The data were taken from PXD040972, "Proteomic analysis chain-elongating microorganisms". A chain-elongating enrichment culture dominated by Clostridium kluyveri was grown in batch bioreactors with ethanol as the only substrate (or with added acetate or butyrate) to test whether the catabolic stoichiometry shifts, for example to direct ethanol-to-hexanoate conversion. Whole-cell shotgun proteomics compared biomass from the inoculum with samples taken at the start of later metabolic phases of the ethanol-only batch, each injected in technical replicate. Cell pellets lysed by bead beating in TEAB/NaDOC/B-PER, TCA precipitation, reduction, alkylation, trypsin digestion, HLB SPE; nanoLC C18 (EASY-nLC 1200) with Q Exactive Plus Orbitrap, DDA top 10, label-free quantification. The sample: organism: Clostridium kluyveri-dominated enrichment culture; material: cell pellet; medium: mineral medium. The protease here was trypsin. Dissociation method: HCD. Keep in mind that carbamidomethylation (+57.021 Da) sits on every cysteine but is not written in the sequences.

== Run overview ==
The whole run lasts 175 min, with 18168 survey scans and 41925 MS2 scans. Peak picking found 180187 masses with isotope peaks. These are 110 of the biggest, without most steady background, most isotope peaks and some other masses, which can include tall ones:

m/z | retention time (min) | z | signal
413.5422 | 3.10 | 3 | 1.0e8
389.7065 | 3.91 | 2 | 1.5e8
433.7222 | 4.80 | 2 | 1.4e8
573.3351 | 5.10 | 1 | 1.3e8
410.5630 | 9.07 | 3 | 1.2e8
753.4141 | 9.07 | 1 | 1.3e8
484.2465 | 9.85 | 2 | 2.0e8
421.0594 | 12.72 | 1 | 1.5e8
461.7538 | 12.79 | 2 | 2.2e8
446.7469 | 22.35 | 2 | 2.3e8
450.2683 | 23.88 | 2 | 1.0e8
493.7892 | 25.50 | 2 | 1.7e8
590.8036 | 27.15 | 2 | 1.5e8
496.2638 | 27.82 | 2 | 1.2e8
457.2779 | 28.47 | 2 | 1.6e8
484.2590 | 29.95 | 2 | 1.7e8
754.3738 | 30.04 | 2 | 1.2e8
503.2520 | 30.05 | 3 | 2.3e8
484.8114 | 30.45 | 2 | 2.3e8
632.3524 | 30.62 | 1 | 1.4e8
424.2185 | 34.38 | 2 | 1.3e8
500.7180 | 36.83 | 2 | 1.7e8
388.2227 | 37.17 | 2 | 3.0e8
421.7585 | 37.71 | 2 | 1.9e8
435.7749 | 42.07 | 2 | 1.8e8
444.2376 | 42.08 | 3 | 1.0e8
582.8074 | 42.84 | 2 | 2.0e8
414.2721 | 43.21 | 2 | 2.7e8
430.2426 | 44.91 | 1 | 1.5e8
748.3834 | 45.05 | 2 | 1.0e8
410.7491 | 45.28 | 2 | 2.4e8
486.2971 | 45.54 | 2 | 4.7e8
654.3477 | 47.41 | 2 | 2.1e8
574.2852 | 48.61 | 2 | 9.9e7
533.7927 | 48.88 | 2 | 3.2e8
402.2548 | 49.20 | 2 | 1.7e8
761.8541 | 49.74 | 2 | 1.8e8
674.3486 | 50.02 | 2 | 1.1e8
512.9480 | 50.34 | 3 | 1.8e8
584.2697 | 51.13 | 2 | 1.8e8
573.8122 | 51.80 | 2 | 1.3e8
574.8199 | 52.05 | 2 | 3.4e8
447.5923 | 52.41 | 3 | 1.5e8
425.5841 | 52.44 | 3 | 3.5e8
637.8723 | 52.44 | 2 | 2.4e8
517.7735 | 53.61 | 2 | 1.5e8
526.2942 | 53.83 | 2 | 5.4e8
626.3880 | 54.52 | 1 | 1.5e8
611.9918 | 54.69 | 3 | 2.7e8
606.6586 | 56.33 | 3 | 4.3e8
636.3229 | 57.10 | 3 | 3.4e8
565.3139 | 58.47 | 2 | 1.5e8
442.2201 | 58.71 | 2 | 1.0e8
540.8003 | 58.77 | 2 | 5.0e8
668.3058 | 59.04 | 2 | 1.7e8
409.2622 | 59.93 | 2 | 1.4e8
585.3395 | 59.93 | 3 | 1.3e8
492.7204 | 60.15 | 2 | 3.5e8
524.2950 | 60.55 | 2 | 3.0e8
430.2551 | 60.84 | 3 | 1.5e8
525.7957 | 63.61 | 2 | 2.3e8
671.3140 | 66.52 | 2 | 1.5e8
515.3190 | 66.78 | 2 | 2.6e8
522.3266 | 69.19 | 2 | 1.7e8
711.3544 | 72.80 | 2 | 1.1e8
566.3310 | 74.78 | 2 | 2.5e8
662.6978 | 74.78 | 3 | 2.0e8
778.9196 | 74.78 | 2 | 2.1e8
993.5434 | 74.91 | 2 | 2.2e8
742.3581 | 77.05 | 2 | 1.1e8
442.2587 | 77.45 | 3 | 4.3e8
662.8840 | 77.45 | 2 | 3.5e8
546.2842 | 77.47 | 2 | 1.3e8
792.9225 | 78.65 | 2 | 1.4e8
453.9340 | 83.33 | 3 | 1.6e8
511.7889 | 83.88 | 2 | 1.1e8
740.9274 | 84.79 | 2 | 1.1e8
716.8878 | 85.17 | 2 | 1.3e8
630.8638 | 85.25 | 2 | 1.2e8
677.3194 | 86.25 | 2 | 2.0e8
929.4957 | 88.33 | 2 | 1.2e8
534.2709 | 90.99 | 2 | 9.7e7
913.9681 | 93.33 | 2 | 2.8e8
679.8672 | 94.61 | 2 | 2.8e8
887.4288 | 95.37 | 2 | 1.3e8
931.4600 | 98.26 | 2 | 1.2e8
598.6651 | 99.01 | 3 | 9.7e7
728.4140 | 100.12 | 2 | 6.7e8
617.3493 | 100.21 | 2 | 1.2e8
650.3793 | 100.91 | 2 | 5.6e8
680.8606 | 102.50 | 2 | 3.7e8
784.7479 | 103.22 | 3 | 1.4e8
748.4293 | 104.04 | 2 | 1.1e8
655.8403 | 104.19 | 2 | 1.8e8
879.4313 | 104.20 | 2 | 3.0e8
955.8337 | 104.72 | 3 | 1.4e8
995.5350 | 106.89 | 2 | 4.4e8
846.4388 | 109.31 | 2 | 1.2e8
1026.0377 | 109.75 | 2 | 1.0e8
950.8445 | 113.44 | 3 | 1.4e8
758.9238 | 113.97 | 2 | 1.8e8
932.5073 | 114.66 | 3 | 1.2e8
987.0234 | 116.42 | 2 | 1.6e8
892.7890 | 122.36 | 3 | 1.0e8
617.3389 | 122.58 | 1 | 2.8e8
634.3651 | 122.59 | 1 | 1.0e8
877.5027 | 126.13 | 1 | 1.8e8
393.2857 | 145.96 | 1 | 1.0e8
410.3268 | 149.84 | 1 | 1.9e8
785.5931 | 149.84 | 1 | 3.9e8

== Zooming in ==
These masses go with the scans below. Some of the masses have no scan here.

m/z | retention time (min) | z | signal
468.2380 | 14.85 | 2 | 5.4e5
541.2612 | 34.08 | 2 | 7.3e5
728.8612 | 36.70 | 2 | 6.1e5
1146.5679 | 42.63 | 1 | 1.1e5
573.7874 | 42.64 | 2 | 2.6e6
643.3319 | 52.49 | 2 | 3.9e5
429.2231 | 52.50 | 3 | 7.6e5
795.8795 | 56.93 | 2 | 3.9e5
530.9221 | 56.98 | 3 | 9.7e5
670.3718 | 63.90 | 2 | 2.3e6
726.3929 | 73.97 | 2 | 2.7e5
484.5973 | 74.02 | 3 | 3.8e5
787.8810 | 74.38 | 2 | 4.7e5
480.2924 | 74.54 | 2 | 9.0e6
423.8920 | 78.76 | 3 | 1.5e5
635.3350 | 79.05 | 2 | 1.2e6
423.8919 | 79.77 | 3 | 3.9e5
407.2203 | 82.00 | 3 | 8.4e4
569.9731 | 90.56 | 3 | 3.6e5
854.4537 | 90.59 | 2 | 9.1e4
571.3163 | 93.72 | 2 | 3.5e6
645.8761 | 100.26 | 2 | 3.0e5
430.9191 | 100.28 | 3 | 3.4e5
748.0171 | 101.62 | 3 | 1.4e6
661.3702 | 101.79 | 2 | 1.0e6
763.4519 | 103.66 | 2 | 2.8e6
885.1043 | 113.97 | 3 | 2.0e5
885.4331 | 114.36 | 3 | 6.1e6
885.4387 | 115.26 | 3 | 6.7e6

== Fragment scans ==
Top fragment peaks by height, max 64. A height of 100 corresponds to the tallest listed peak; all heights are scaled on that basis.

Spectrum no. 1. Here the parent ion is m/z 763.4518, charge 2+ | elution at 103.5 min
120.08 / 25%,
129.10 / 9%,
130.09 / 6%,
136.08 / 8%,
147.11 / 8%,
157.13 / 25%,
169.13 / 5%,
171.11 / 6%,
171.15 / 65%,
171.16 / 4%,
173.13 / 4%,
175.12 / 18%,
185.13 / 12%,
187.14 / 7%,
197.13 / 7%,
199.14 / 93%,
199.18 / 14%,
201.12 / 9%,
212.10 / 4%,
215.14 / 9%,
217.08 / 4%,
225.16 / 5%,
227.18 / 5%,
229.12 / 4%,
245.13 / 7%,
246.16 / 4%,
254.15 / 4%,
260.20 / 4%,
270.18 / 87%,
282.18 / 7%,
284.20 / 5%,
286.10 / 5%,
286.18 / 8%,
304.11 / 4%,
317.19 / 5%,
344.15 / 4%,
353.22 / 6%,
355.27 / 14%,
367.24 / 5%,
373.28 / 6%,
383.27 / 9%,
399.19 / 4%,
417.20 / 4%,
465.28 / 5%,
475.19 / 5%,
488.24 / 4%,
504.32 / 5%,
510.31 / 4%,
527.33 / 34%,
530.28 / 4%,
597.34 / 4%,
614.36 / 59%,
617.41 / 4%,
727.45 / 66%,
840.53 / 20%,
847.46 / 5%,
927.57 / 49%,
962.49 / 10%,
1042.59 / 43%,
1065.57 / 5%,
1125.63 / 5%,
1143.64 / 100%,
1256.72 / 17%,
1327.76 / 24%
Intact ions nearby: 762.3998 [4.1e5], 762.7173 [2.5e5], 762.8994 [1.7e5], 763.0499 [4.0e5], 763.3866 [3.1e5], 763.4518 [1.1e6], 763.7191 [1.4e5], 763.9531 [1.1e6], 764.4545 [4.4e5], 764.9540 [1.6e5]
Fragment ions:
175.12: y1 +R
246.16: y2 +A
317.19: y3 +A
527.33: y5 +PL
614.36: y6 +S
727.45: y7 +L
840.53: y8 +L
927.57: y9 +S
1042.59: y10 +D
1143.64: y11 +T
1256.72: y12 +I
1327.76: y13 +A
199.14: b2 +VV
270.18: b3 +A
383.27: b4 +I
510.31: y5-NH3
597.34: y6-NH3
1125.63: y11-H2O
171.15: a2
355.27: a4
157.13: internal AI-CO
171.11: internal VA
173.13: internal SL-CO
185.13: internal AI
187.14: internal IT-CO
197.13: internal IT-H2O
199.18: internal LL-CO
201.12: internal SL
215.14: internal IT
217.08: internal TD
227.18: internal LL
282.18: internal PLA
284.20: internal VAI
286.10: internal TDS-H2O
286.18: internal AIT
304.11: internal TDS
353.22: internal PLAA
417.20: internal ITDS
Peptide candidates:
#1 VVAITDSLLSPLAAR | 99%

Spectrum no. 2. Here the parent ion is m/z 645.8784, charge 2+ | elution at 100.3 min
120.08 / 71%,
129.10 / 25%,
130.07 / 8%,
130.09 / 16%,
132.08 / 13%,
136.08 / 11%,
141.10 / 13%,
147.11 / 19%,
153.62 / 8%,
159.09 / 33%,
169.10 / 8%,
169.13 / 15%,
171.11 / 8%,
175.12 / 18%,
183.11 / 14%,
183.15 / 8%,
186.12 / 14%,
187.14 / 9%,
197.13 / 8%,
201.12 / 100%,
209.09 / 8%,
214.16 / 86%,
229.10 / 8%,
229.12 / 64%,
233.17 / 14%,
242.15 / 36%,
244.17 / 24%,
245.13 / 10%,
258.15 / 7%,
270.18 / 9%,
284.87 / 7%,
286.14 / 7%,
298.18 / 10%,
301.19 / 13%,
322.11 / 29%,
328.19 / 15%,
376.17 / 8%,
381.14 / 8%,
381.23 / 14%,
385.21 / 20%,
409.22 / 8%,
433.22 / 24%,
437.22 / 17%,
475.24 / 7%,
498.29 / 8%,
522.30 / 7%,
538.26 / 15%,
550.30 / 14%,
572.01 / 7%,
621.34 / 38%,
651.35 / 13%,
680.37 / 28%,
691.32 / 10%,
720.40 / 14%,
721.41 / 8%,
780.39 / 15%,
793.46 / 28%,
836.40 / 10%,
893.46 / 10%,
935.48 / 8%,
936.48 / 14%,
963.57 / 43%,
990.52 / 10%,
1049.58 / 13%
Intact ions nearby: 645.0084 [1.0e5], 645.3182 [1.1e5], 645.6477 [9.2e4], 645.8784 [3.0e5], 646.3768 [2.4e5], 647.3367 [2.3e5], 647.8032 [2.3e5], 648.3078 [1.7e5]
Fragment ions:
147.11: y1 +K
244.17: y2 +P
381.23: y3 +H
680.37: y6 +GEI
793.46: y7 +L
963.57: y9 +GI
229.12: b2 +DL
328.19: b3 +V
385.21: b4 +G
498.29: b5 +I
129.10: y1-H2O
130.09: y1-NH3
201.12: a2
270.18: internal LVG
437.22: internal GEIH
Peptide candidates:
#1 DLVGILGEIHPK | 90%

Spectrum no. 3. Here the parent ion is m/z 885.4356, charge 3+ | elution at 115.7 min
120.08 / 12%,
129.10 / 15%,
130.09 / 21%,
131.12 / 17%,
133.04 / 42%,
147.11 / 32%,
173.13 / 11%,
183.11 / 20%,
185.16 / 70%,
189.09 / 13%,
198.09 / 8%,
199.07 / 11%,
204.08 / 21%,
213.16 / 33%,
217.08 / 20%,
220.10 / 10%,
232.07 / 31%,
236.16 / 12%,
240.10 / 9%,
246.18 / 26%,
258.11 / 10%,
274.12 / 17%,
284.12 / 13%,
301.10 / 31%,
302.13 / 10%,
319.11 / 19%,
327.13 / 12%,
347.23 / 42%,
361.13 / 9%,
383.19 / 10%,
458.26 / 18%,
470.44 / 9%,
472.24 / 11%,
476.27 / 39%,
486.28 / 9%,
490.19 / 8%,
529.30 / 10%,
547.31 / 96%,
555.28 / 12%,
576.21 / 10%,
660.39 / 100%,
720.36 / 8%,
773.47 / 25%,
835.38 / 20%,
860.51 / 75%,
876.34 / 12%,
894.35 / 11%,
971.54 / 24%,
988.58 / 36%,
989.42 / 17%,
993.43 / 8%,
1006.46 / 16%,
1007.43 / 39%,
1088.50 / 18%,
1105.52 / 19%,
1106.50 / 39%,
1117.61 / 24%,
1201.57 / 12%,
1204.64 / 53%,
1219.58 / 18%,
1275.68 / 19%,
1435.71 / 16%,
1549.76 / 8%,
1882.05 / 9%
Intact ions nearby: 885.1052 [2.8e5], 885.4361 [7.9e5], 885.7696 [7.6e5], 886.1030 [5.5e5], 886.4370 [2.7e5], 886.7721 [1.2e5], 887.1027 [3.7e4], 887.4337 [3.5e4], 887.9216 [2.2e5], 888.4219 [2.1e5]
Fragment ions:
147.11: y1 +K
246.18: y2 +V
347.23: y3 +T
476.27: y4 +E
547.31: y5 +A
660.39: y6 +I
773.47: y7 +I
860.51: y8 +S
1117.61: y10 +EQ
1204.64: y11 +S
1275.68: y12 +A
1435.71: y13 +C
213.16: b2 +VI
472.24: b5 +GSD
720.36: b7 +TF
835.38: b8 +D
1007.43: b10 +N(deam)G
1106.50: b11 +V
1219.58: b12 +I
129.10: y1-H2O
130.09: y1-NH3
458.26: y4-H2O
529.30: y5-H2O
971.54: y9-NH3
555.28: b6-H2O
989.42: b10-H2O
1088.50: b11-H2O
1201.57: b12-H2O
185.16: a2
189.09: internal DT-CO
199.07: internal DT-H2O
204.08: internal CA-CO
217.08: internal DT
232.07: internal CA
240.10: internal EQ-H2O
258.11: internal EQ
274.12: internal IC
284.12: internal AET-H2O
301.10: internal CAS-H2O
302.13: internal AET
319.11: internal CAS
120.08: immonium F
133.04: immonium C(cam)
Peptide candidates:
#1 VIGSDTFDN(deam)GVICASEQSIIAETVK | 90%

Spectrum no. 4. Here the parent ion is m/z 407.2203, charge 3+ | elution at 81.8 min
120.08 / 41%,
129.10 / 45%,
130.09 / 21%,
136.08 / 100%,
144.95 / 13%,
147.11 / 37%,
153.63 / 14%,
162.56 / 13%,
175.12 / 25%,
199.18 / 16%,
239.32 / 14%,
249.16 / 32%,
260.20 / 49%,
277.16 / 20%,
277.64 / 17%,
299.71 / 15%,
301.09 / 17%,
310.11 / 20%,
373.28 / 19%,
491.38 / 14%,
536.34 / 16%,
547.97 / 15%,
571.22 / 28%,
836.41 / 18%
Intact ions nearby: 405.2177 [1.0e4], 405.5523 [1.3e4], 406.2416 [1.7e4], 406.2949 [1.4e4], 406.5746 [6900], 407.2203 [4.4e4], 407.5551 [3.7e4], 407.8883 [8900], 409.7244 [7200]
Fragment ions:
147.11: y1 +K
260.20: y2 +I
373.28: y3 +I
536.34: y4 +Y
310.11: b3 +DGH
571.22: b6 +GFG
129.10: y1-H2O
130.09: y1-NH3
249.16: internal LY-CO
277.16: internal LY
120.08: immonium F
136.08: immonium Y
Peptide candidates:
#1 DGHGFGLYIIK | 95%

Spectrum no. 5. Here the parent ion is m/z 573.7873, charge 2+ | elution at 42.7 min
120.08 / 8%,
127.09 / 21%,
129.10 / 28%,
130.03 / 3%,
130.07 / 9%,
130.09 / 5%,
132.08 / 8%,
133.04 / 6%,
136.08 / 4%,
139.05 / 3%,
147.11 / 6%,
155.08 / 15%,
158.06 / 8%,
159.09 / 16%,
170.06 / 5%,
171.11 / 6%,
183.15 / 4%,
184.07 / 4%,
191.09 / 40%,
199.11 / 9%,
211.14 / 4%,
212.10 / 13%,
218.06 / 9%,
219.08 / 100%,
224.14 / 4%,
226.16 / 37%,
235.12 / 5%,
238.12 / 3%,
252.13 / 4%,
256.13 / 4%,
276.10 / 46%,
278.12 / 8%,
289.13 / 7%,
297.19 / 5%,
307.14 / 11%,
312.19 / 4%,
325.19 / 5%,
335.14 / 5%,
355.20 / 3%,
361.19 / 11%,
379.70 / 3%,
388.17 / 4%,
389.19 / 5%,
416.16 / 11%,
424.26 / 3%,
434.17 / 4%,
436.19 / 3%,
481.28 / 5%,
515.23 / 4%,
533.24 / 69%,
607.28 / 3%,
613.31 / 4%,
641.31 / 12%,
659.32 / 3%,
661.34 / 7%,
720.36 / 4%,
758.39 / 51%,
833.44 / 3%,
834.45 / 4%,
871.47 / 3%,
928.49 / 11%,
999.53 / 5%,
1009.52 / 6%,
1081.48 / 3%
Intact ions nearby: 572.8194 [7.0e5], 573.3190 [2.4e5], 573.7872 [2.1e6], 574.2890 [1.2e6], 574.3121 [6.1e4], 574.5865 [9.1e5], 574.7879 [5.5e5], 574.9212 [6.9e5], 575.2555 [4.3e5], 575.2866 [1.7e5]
Fragment ions:
278.12: y2 +CV
335.14: y3 +G
436.19: y4 +T
533.24: y5 +P
661.34: y6 +K
758.39: y7 +P
379.70: y7^2+
871.47: y8 +L
928.49: y9 +G
999.53: y10 +A
219.08: b2 +M(ox)A
276.10: b3 +G
389.19: b4 +L
515.23: y5-H2O
155.08: b2-CH4SO
212.10: b3-CH4SO
325.19: b4-CH4SO
191.09: a2
361.19: a4
171.11: internal GL
183.15: internal LP-CO
199.11: internal PT
211.14: internal LP
218.06: internal GC
226.16: internal PK
238.12: internal PTG-H2O
256.13: internal PTG
416.16: internal PTGC
424.26: internal PKPT
481.28: internal PKPTG
641.31: internal PKPTGC
133.04: immonium C(cam)
Peptide candidates:
#1 M(ox)AGLPKPTGCV | 99%

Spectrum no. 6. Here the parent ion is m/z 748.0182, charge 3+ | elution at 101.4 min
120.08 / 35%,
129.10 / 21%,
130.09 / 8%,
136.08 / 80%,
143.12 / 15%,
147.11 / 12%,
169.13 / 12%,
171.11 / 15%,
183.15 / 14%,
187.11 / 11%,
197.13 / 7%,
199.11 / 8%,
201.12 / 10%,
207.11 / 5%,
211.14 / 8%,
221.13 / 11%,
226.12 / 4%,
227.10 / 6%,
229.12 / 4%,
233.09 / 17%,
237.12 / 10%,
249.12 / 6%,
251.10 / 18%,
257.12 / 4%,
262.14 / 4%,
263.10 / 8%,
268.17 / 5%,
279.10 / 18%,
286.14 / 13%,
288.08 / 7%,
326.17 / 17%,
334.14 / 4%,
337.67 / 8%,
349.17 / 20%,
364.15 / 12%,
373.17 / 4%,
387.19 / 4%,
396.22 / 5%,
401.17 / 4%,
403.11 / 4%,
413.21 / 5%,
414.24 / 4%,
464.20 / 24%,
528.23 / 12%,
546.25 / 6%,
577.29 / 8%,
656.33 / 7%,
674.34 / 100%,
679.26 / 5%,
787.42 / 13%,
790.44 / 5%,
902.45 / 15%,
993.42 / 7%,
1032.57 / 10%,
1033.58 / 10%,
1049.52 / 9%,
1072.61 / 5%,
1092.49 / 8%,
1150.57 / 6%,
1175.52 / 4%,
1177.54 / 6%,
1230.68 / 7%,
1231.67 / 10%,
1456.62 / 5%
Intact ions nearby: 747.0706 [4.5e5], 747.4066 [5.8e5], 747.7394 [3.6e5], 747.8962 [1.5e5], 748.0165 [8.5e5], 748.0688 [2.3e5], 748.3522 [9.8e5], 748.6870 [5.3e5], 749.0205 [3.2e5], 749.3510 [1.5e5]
Fragment ions:
147.11: y1 +K
262.14: y2 +D
349.17: y3 +S
464.20: y4 +D
577.29: y5 +I
674.34: y6 +P
337.67: y6^2+
787.42: y7 +L
902.45: y8 +D
1049.52: y9 +F
1150.57: y10 +T
279.10: b2 +YD
679.26: b6
993.42: b9 +KAD
1092.49: b10 +V
129.10: y1-H2O
130.09: y1-NH3
656.33: y6-H2O
1175.52: b11-H2O
251.10: a2
183.15: internal LP-CO
201.12: internal VT
211.14: internal LP
221.13: internal TF-CO
229.12: internal DL
249.12: internal TF
263.10: internal FD
286.14: internal ADV
288.08: internal DGD
326.17: internal DLP
364.15: internal TFD
387.19: internal ADVT
401.17: internal GDDL
403.11: internal DGDD
413.21: internal PIDS
414.24: internal KADV
528.23: internal PIDSD
120.08: immonium F
136.08: immonium Y
Peptide candidates:
#1 YDGDDLKADVTFDLPIDSDK | 99%

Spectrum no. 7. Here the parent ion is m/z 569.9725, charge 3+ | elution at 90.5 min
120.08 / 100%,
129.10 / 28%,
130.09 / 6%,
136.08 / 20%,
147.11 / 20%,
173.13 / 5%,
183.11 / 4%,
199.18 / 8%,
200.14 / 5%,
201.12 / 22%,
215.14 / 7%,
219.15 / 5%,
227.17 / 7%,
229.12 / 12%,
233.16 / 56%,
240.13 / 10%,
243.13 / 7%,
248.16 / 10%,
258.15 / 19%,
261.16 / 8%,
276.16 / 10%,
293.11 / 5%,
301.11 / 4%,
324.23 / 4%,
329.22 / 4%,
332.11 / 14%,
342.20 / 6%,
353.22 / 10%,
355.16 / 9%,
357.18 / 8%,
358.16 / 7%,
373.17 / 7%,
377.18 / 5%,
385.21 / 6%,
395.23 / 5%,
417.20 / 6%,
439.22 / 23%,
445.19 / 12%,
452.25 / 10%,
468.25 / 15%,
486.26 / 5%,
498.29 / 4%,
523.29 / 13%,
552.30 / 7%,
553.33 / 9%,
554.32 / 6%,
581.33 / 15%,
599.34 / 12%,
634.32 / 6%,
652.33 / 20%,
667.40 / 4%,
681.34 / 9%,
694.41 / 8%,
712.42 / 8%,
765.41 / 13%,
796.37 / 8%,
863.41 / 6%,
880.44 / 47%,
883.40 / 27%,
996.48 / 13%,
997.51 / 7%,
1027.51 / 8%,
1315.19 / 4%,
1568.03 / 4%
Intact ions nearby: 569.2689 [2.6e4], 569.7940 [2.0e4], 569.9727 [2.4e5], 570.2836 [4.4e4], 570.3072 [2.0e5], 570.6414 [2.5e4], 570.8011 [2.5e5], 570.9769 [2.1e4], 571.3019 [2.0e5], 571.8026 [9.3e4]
Fragment ions:
147.11: y1 +K
276.16: y2 +E
439.22: y3 +Y
552.30: y4 +I
681.34: y5 +E
796.37: y6 +D
883.40: y7 +S
996.48: y8 +L
258.15: b2 +EK
373.17: b3 +D
486.26: b4 +I
599.34: b5 +L
712.42: b6 +I
129.10: y1-H2O
130.09: y1-NH3
240.13: b2-H2O
355.16: b3-H2O
468.25: b4-H2O
581.33: b5-H2O
694.41: b6-H2O
332.11: internal SDE
342.20: internal DIL
358.16: internal DEI
445.19: internal LSDE
136.08: immonium Y
Peptide candidates:
#1 EKDILILSDEIYEK | 99%

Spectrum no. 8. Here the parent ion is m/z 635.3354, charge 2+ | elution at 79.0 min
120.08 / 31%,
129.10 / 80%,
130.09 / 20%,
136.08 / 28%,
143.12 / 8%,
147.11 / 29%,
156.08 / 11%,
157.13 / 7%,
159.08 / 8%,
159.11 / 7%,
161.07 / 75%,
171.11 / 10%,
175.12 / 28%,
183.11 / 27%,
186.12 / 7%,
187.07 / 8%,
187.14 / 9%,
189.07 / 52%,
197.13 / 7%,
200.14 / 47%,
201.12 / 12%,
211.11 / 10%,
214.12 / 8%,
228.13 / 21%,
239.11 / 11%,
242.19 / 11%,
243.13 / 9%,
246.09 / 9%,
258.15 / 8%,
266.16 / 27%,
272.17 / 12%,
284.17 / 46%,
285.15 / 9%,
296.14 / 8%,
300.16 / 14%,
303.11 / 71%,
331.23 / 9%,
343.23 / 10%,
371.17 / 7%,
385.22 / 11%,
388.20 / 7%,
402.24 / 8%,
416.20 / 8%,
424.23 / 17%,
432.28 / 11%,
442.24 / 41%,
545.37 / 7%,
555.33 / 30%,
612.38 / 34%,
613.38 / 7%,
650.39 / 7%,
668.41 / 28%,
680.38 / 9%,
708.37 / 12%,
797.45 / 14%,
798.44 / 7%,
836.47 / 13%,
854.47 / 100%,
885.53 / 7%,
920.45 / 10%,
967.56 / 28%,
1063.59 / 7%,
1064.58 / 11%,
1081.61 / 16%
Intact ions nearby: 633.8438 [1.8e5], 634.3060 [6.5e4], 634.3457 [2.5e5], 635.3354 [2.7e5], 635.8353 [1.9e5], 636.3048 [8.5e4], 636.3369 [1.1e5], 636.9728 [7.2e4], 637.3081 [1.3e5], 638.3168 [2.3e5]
Fragment ions:
147.11: y1 +K
284.17: y2 +H
385.22: y3 +T
442.24: y4 +G
555.33: y5 +L
668.41: y6 +L
797.45: y7 +E
854.47: y8 +G
967.56: y9 +L
1081.61: y10 +N
189.07: b2 +GM
303.11: b3 +N
416.20: b4 +L
129.10: y1-H2O
130.09: y1-NH3
266.16: y2-H2O
424.23: y4-H2O
836.47: y8-H2O
1063.59: y10-H2O
1064.58: y10-NH3
161.07: a2
388.20: a4
143.12: internal LG-CO
159.08: internal GT
171.11: internal LG
187.07: internal GE
200.14: internal NL-CO
228.13: internal NL
239.11: internal TH
243.13: internal EL
246.09: internal MN
285.15: internal NLG
296.14: internal GTH
300.16: internal LGE
Peptide candidates:
#1 GMNLGELLGTHK | 99%

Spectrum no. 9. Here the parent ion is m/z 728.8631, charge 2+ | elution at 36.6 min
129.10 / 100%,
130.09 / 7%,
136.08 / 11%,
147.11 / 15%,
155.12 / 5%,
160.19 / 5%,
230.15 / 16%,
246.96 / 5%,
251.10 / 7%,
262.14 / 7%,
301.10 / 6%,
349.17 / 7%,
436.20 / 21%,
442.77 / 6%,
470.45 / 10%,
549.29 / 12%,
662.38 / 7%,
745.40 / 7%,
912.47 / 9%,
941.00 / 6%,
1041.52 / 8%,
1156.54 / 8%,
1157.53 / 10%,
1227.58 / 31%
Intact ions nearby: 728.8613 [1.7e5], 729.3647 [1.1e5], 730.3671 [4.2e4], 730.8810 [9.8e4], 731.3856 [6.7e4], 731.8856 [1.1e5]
Fragment ions:
147.11: y1 +K
262.14: y2 +D
349.17: y3 +S
436.20: y4 +S
549.29: y5 +L
662.38: y6 +L
912.47: y8 +SY
1041.52: y9 +E
1156.54: y10 +D
1227.58: y11 +A
230.15: b2 +TK
129.10: y1-H2O
130.09: y1-NH3
251.10: internal SY
136.08: immonium Y
Peptide candidates:
#1 TKADESYLLSSDK | 99%

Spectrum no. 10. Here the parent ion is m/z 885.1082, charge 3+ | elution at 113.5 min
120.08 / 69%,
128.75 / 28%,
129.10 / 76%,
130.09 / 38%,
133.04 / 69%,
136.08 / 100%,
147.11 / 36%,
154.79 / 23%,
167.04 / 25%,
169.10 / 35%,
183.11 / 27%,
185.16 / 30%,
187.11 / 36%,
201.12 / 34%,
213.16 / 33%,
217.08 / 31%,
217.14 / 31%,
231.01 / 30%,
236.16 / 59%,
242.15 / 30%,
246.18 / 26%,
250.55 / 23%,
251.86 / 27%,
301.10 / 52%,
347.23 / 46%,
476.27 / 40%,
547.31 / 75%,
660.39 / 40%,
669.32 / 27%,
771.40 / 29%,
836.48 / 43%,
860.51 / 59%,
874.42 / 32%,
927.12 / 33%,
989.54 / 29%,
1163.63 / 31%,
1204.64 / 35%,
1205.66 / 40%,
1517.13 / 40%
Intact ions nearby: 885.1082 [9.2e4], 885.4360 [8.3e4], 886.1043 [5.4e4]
Against scan 3, the neutral mass is about 0.98 Da lighter. The peaks in common include scan 3's y1, y2, y3, y4, y5, y6, y8 and y11.
Fragment ions:
147.11: y1 +K
246.18: y2 +V
347.23: y3 +T
476.27: y4 +E
547.31: y5 +A
660.39: y6 +I
860.51: y8 +SI
1204.64: y11 +SEQ
213.16: b2 +VI
129.10: y1-H2O
130.09: y1-NH3
185.16: a2
120.08: immonium F
133.04: immonium C(cam)
Peptide candidates:
#1 VIGSDTFDNGVICASEQSIIAETVK | 90%

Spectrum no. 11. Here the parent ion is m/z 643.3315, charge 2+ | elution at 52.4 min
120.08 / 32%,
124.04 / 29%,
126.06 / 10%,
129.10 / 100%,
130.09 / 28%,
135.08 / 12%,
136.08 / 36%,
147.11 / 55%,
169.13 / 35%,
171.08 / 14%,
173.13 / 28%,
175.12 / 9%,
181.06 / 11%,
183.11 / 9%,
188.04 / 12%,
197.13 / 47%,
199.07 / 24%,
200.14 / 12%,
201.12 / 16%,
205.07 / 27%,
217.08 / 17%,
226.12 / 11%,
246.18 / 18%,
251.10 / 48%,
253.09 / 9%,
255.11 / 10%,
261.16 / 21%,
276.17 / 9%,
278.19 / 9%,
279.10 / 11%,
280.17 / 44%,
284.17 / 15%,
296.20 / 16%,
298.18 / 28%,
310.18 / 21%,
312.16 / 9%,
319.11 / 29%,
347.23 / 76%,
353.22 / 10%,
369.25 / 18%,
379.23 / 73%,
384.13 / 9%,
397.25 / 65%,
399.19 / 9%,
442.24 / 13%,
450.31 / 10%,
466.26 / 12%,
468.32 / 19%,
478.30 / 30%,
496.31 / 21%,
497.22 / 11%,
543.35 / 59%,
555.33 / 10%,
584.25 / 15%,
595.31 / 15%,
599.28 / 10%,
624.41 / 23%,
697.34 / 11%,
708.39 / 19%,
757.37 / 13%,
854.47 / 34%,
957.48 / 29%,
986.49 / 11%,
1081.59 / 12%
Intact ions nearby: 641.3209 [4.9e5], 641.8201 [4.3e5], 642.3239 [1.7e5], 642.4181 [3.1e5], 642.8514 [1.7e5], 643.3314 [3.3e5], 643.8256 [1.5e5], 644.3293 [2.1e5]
Against scan 8, this peptide measures about 15.99 Da heavier. Recurring here: that scan's y1, y2, y4, y5, y8 and y10. Moved by the same mass: scan 8's b2 to 205.07, b3 to 319.11.
Fragment ions:
147.11: y1 +K
284.17: y2 +H
442.24: y4 +GT
555.33: y5 +L
854.47: y8 +GEL
1081.59: y10 +NL
205.07: b2 +GM(ox)
319.11: b3 +N
129.10: y1-H2O
130.09: y1-NH3
255.11: b3-CH4SO
Peptide candidates:
#1 GM(ox)NLGELLGTHK | 90%

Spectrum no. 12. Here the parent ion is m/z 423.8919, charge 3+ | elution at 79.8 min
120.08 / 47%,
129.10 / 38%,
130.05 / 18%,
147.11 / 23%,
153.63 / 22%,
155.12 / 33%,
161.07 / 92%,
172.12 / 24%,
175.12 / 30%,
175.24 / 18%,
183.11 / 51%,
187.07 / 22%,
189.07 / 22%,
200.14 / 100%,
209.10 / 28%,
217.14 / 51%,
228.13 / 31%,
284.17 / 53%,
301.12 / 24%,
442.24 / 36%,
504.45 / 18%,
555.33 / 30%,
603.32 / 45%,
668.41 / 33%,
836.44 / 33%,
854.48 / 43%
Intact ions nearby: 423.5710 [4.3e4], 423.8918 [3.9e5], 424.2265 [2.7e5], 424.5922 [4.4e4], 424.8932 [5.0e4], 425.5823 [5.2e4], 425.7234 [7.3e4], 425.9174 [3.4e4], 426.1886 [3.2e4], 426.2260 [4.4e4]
Same neutral mass as scan 8, at another charge. Recurring here: that scan's b2, y1, y2, y4, y5, y6 and y8.
Fragment ions:
147.11: y1 +K
284.17: y2 +H
442.24: y4 +GT
555.33: y5 +L
668.41: y6 +L
854.48: y8 +GE
189.07: b2 +GM
129.10: y1-H2O
161.07: a2
Peptide candidates:
#1 GMNLGELLGTHK | 99%

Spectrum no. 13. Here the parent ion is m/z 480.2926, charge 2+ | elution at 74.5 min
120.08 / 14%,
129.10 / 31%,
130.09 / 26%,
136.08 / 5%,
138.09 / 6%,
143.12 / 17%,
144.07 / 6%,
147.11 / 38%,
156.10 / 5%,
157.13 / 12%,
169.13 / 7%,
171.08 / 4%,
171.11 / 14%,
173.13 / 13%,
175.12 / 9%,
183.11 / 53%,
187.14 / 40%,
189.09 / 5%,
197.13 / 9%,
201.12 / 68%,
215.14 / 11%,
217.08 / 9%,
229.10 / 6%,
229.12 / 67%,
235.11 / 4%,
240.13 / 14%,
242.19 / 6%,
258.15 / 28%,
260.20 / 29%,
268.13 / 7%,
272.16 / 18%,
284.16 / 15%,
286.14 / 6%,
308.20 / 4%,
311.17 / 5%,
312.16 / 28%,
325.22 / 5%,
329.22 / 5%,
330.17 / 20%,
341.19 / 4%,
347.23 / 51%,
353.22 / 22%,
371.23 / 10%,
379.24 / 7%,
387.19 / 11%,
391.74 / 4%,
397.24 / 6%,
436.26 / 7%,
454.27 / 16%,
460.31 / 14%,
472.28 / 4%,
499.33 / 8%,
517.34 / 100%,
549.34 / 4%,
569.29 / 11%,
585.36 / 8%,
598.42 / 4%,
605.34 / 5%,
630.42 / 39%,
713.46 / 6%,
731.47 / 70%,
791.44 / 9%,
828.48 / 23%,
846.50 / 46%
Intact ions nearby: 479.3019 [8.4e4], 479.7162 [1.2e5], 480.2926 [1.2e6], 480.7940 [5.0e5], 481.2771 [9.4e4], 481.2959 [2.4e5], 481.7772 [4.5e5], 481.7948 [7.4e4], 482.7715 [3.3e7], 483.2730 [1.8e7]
Fragment ions:
147.11: y1 +K
260.20: y2 +L
347.23: y3 +S
460.31: y4 +L
517.34: y5 +G
630.42: y6 +L
731.47: y7 +T
846.50: y8 +D
229.12: b2 +LD
330.17: b3 +T
129.10: y1-H2O
130.09: y1-NH3
242.19: y2-H2O
329.22: y3-H2O
499.33: y5-H2O
713.46: y7-H2O
828.48: y8-H2O
312.16: b3-H2O
201.12: a2
143.12: internal LG-CO
171.11: internal LG
187.14: internal TL-CO
189.09: internal DT-CO
197.13: internal TL-H2O
215.14: internal TL
217.08: internal DT
240.13: internal GLS-H2O
258.15: internal GLS
272.16: internal TLG
371.23: internal LGLS
387.19: internal DTLG
Peptide candidates:
#1 LDTLGLSLK | 99%

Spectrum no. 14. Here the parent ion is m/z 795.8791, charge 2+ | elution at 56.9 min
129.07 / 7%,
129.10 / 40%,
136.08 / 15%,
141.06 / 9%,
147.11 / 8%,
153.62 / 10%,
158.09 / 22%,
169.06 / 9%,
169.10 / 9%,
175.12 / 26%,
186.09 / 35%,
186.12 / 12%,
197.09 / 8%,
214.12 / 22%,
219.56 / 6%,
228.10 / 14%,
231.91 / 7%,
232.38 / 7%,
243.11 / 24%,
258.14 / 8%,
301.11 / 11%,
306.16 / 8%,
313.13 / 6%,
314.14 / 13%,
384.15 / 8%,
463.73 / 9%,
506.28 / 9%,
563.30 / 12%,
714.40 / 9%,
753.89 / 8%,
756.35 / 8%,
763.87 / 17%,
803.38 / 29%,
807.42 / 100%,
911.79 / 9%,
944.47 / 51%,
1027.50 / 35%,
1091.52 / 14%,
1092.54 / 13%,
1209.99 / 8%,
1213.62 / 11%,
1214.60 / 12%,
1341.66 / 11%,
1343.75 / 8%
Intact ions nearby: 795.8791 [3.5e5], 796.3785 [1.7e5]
Fragment ions:
175.12: y1 +R
306.16: y2 +M
506.28: y4 +SI
563.30: y5 +G
807.42: y7 +PF
944.47: y8 +H
1091.52: y9 +M(ox)
186.09: b2 +NA
243.11: b3 +G
314.14: b4 +A
463.73: y8-H2O^2+
1213.62: y11-CH4SO
169.06: b2-NH3
384.15: b5-NH3
158.09: a2
129.07: internal AG
258.14: internal ASV
Peptide candidates:
#1 NAGASVM(ox)HPFGSIMR | 99%

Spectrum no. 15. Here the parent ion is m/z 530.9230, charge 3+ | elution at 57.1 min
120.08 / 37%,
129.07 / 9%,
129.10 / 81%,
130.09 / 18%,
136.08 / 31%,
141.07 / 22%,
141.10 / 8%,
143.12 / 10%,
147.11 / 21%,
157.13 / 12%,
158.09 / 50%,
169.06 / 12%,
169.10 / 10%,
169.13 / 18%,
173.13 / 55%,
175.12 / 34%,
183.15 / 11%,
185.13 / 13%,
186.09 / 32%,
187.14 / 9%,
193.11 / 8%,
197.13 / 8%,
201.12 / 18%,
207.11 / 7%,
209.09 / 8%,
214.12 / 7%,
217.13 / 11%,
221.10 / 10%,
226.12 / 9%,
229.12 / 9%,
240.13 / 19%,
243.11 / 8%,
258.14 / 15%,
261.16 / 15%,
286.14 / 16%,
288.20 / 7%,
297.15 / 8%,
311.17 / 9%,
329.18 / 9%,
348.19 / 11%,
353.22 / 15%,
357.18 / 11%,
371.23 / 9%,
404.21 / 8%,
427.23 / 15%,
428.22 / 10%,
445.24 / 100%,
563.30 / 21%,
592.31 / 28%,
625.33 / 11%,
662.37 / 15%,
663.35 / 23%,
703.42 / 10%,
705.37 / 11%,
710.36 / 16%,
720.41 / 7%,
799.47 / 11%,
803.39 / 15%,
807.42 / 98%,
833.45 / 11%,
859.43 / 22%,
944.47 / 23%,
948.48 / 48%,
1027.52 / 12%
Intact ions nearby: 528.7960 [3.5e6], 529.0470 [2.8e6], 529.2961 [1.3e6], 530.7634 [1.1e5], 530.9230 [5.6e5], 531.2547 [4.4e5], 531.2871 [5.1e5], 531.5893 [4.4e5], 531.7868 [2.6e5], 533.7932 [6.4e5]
Same neutral mass as scan 14, at another charge and at about the same time. The peaks in common include scan 14's b2, b3, y1, y5, y7 and y8.
Fragment ions:
175.12: y1 +R
563.30: y5
710.36: y6 +F
807.42: y7 +P
404.21: y7^2+
944.47: y8 +H
186.09: b2 +NA
243.11: b3 +G
1027.52: y9-CH4SO
169.06: b2-NH3
158.09: a2
240.13: internal ASV-H2O
258.14: internal ASV
120.08: immonium F
Peptide candidates:
#1 NAGASVM(ox)HPFGSIMR | 99%

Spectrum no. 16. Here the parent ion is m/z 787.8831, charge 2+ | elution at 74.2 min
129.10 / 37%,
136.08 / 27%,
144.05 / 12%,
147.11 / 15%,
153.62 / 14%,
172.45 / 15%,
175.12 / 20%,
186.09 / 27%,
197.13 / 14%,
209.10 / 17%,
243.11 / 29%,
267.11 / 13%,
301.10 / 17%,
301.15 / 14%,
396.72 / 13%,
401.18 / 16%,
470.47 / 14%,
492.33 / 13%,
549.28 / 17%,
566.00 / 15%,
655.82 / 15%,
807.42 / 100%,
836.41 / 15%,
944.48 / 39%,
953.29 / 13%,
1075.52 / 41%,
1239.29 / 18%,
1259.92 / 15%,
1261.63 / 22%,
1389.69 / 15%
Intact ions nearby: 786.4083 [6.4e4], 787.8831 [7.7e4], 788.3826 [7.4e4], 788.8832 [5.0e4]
Relative to scan 14, this peptide measures about 15.99 Da lighter. The peaks in common include that scan's b2, b3, y1, y7 and y8. Shifted by that mass: scan 14's y9 to 1075.52.
Fragment ions:
175.12: y1 +R
807.42: y7
944.48: y8 +H
1075.52: y9 +M
1261.63: y11 +SV
1389.69: y13 +GA
186.09: b2 +NA
243.11: b3 +G
401.18: b5 +AS
Peptide candidates:
#1 NAGASVMHPFGSIMR | 99%

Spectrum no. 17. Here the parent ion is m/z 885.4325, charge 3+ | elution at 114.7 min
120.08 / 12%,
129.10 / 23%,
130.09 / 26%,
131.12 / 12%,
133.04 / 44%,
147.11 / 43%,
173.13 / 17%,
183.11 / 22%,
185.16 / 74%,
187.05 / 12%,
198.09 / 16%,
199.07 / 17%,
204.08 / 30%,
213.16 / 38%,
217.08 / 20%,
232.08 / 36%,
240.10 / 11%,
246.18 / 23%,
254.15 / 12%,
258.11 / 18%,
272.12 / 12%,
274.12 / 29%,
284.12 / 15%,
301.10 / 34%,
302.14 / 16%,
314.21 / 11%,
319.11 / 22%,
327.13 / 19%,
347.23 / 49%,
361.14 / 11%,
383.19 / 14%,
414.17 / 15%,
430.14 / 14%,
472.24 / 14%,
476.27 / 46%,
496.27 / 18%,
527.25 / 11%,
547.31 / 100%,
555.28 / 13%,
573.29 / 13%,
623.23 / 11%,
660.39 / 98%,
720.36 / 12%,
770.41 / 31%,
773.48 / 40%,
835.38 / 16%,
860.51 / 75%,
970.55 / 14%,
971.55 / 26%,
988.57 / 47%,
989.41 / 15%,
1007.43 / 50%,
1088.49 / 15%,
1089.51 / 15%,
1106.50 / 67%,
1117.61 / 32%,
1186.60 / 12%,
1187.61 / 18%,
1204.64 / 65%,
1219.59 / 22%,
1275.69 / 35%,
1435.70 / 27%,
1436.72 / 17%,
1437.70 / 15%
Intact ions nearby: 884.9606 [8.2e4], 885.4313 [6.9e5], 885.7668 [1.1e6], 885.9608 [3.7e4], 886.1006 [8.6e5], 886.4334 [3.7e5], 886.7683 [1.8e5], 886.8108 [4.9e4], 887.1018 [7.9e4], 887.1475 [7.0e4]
The same precursor as scan 3. Recurring here: that scan's y5, y6, y7, y8, y10, y11, y12 and y13.
Fragment ions:
147.11: y1 +K
246.18: y2 +V
347.23: y3 +T
476.27: y4 +E
547.31: y5 +A
660.39: y6 +I
773.48: y7 +I
860.51: y8 +S
988.57: y9 +Q
1117.61: y10 +E
1204.64: y11 +S
1275.69: y12 +A
1435.70: y13 +C
213.16: b2 +VI
472.24: b5 +GSD
573.29: b6 +T
720.36: b7 +F
835.38: b8 +D
1007.43: b10 +N(deam)G
1106.50: b11 +V
1219.59: b12 +I
129.10: y1-H2O
130.09: y1-NH3
970.55: y9-H2O
1187.61: y11-NH3
555.28: b6-H2O
1088.49: b11-H2O
185.16: a2
199.07: internal DT-H2O
204.08: internal CA-CO
217.08: internal DT
232.08: internal CA
240.10: internal EQ-H2O
258.11: internal EQ
272.12: internal N(deam)GV
274.12: internal IC
284.12: internal AET-H2O
301.10: internal CAS-H2O
302.14: internal AET
314.21: internal SII
319.11: internal CAS
361.14: internal GSDT
120.08: immonium F
133.04: immonium C(cam)
Peptide candidates:
#1 VIGSDTFDN(deam)GVICASEQSIIAETVK | 95%

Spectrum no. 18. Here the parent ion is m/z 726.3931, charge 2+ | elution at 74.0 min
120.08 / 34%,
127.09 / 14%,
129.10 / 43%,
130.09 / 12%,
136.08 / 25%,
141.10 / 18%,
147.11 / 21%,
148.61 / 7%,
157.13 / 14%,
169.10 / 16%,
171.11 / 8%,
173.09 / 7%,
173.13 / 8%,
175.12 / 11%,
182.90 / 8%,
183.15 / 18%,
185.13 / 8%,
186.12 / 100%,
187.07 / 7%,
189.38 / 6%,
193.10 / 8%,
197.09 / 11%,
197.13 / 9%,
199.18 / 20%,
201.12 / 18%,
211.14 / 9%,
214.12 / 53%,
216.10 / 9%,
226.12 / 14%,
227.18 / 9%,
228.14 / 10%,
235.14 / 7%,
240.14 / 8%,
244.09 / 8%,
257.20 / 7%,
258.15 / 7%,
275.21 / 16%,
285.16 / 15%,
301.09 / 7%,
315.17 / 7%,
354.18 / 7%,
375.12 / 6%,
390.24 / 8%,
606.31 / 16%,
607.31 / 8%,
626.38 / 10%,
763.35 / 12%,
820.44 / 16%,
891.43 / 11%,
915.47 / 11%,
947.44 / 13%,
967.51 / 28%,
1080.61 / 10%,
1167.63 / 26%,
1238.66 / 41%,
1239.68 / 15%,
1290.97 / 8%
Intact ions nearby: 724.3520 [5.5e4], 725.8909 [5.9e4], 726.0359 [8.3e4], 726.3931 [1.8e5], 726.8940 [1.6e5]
Fragment ions:
147.11: y1 +K
275.21: y2 +K
390.24: y3 +D
606.31: y5 +SE
820.44: y7 +TL
967.51: y8 +F
1080.61: y9 +L
1167.63: y10 +S
1238.66: y11 +A
214.12: b2 +NV
285.16: b3 +A
129.10: y1-H2O
130.09: y1-NH3
257.20: y2-H2O
197.09: b2-NH3
354.18: b4-H2O
186.12: a2
171.11: internal VA
173.13: internal SL-CO
201.12: internal SL
240.14: internal VAS-H2O
258.15: internal VAS
120.08: immonium F
Peptide candidates:
#1 NVASLFTLSEDKK | 99%

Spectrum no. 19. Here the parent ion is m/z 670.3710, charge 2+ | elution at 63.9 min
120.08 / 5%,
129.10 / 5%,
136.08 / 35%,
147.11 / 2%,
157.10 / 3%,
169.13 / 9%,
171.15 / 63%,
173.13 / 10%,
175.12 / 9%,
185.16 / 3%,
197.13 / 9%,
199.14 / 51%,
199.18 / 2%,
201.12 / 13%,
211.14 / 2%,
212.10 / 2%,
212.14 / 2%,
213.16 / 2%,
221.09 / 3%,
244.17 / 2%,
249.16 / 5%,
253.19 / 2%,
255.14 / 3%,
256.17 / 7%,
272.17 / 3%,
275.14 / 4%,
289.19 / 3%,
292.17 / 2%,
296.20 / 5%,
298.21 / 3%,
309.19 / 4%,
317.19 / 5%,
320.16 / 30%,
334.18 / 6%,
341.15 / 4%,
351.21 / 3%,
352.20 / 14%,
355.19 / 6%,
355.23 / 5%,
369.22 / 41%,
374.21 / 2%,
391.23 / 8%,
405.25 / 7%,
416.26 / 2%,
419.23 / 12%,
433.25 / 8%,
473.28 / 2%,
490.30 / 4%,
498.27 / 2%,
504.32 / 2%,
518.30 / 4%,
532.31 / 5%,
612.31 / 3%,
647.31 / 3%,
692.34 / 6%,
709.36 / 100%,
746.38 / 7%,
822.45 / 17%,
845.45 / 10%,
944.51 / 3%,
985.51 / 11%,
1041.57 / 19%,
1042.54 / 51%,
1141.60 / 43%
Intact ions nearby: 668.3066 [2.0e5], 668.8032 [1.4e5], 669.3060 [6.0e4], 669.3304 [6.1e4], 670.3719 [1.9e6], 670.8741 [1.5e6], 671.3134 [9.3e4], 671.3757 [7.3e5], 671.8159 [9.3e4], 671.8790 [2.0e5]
Fragment ions:
175.12: y1 +R
272.17: y2 +P
369.22: y3 +P
498.27: y4 +E
612.31: y5 +N
709.36: y6 +P
355.19: y6^2+
822.45: y7 +I
985.51: y8 +Y
1042.54: y9 +G
1141.60: y10 +V
199.14: b2 +VV
298.21: b3 +V
355.23: b4 +G
518.30: b5 +Y
255.14: y2-NH3
351.21: y3-H2O
352.20: y3-NH3
692.34: y6-NH3
171.15: a2
490.30: a5
129.10: internal VG-CO
157.10: internal VG
211.14: internal IP
212.10: internal PN
221.09: internal GY
256.17: internal VVG
320.16: internal VGY
334.18: internal GYI
341.15: internal PNE
374.21: internal YIP
419.23: internal VVGY
433.25: internal VGYI
136.08: immonium Y
Peptide candidates:
#1 VVVGYIPNEPPR | 99%

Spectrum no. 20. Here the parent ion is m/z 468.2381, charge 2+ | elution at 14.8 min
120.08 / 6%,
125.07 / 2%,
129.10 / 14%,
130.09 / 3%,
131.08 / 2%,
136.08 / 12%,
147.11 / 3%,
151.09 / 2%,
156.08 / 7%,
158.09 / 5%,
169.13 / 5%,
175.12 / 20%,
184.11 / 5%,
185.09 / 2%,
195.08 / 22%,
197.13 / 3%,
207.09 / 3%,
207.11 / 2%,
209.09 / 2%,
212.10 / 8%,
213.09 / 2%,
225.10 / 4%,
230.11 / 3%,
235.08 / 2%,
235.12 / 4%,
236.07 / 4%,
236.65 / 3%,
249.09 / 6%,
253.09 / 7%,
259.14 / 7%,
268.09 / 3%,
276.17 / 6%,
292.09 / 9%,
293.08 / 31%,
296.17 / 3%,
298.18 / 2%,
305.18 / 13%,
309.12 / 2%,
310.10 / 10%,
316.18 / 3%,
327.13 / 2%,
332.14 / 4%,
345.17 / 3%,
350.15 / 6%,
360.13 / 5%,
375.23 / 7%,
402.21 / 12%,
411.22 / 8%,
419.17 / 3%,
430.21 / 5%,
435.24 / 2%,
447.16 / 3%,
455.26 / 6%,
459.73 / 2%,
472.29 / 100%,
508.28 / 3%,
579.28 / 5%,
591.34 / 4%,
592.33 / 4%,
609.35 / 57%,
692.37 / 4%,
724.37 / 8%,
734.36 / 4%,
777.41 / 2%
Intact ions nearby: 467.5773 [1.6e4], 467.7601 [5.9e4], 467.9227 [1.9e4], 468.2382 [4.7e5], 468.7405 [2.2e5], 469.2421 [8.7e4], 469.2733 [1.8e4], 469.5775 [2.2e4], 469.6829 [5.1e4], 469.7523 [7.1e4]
Fragment ions:
175.12: y1 +R
276.17: y2 +T
375.23: y3 +V
472.29: y4 +P
236.65: y4^2+
609.35: y5 +H
305.18: y5^2+
724.37: y6 +D
411.22: y7^2+ +P
212.10: b2 +NP
327.13: b3 +D
158.09: y1-NH3
259.14: y2-NH3
455.26: y4-NH3
591.34: y5-H2O
592.33: y5-NH3
296.17: y5-H2O^2+
402.21: y7-H2O^2+
195.08: b2-NH3
309.12: b3-H2O
310.10: b3-NH3
447.16: b4-NH3
184.11: a2
459.73: precursor-NH3^2+
169.13: internal PV-CO
185.09: internal PD-CO
197.13: internal PV
213.09: internal PD
225.10: internal DH-CO
235.12: internal HP
253.09: internal DH
298.18: internal PVT
350.15: internal PDH
435.24: internal HPVT
Peptide candidates:
#1 NPDHPVTR | 99%

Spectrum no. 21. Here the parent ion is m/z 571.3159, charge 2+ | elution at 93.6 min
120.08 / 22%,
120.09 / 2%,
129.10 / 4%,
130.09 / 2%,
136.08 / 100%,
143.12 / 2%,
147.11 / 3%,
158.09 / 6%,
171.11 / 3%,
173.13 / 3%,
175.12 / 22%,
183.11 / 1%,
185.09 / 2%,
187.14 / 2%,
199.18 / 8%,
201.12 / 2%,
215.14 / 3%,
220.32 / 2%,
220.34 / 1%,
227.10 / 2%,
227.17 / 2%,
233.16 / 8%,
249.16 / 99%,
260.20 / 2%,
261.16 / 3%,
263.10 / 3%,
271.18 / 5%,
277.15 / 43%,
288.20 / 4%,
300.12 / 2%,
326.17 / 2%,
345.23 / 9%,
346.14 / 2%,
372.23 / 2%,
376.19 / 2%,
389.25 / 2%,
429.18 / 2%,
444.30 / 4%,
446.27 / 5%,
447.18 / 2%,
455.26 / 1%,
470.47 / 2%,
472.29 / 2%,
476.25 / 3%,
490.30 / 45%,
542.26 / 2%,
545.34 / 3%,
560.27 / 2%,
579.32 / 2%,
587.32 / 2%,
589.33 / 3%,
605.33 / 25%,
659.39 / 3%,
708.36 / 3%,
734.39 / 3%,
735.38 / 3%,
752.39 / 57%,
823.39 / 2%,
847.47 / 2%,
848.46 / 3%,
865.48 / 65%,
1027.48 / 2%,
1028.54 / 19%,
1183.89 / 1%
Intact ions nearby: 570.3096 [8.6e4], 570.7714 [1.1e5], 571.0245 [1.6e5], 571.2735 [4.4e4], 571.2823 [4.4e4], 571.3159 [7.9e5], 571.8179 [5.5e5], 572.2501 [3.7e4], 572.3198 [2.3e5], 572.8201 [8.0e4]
Fragment ions:
175.12: y1 +R
288.20: y2 +L
389.25: y3 +T
490.30: y4 +T
605.33: y5 +D
752.39: y6 +F
865.48: y7 +I
1028.54: y8 +Y
277.15: b2 +IY
158.09: y1-NH3
271.18: y2-NH3
472.29: y4-H2O
587.32: y5-H2O
734.39: y6-H2O
847.47: y7-H2O
372.23: b3-H2O
735.38: b6-H2O
249.16: a2
187.14: internal TL-CO
215.14: internal TL
233.16: internal IF-CO
261.16: internal IF
263.10: internal FD
376.19: internal IFD
120.08: immonium F
136.08: immonium Y
Peptide candidates:
#1 IYIFDTTLR | 99%

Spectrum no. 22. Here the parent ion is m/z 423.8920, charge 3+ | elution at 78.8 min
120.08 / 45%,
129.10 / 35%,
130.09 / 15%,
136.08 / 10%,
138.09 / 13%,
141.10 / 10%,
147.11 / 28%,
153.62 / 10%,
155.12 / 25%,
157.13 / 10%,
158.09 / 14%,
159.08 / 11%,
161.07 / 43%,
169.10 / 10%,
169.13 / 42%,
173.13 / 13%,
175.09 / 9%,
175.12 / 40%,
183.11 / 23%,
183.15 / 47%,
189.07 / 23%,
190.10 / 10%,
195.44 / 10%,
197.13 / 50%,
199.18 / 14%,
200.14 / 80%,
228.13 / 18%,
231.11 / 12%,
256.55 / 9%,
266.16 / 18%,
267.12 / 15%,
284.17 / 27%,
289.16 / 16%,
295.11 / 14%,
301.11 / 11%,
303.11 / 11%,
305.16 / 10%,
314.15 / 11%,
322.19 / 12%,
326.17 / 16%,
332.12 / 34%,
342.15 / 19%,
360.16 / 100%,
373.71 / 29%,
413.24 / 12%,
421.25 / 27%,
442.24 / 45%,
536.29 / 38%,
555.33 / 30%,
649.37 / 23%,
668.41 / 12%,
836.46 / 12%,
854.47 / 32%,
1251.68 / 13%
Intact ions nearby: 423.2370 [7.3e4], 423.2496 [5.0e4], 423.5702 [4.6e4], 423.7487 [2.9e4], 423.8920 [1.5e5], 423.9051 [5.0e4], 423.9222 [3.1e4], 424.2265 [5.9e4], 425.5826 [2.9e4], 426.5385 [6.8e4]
Same precursor as scan 12. Shared peaks include scan 12's b2, y1, y2, y4, y5, y6 and y8.
Fragment ions:
147.11: y1 +K
284.17: y2 +H
442.24: y4 +GT
555.33: y5 +L
668.41: y6 +L
854.47: y8 +GE
189.07: b2 +GM
303.11: b3 +N
129.10: y1-H2O
130.09: y1-NH3
266.16: y2-H2O
836.46: y8-H2O
161.07: a2
413.24: internal LGEL
Peptide candidates:
#1 GMNLGELLGTHK | 99%

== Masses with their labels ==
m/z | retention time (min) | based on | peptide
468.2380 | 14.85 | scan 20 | NPDHPVTR
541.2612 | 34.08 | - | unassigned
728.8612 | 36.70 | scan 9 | TKADESYLLSSDK
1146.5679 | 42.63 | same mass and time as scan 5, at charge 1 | M(ox)AGLPKPTGCV
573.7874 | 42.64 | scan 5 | M(ox)AGLPKPTGCV
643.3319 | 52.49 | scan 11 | GM(ox)NLGELLGTHK
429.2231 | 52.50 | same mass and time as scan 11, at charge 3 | GM(ox)NLGELLGTHK
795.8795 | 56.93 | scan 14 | NAGASVM(ox)HPFGSIMR
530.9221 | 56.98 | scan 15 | NAGASVM(ox)HPFGSIMR
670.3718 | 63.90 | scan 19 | VVVGYIPNEPPR
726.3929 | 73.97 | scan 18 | NVASLFTLSEDKK
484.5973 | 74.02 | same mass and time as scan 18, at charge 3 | NVASLFTLSEDKK
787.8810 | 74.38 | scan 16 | NAGASVMHPFGSIMR
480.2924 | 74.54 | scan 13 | LDTLGLSLK
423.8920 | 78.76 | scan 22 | GMNLGELLGTHK
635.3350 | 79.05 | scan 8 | GMNLGELLGTHK
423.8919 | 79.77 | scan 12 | GMNLGELLGTHK
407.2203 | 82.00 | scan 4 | DGHGFGLYIIK
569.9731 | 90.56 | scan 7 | EKDILILSDEIYEK
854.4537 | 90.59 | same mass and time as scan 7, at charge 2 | EKDILILSDEIYEK
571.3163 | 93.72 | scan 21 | IYIFDTTLR
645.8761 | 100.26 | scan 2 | DLVGILGEIHPK
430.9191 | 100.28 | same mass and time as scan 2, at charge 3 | DLVGILGEIHPK
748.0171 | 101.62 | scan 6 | YDGDDLKADVTFDLPIDSDK
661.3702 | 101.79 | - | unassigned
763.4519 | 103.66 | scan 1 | VVAITDSLLSPLAAR
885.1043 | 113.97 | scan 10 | VIGSDTFDNGVICASEQSIIAETVK
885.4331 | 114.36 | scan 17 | VIGSDTFDN(deam)GVICASEQSIIAETVK
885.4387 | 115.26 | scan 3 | VIGSDTFDN(deam)GVICASEQSIIAETVK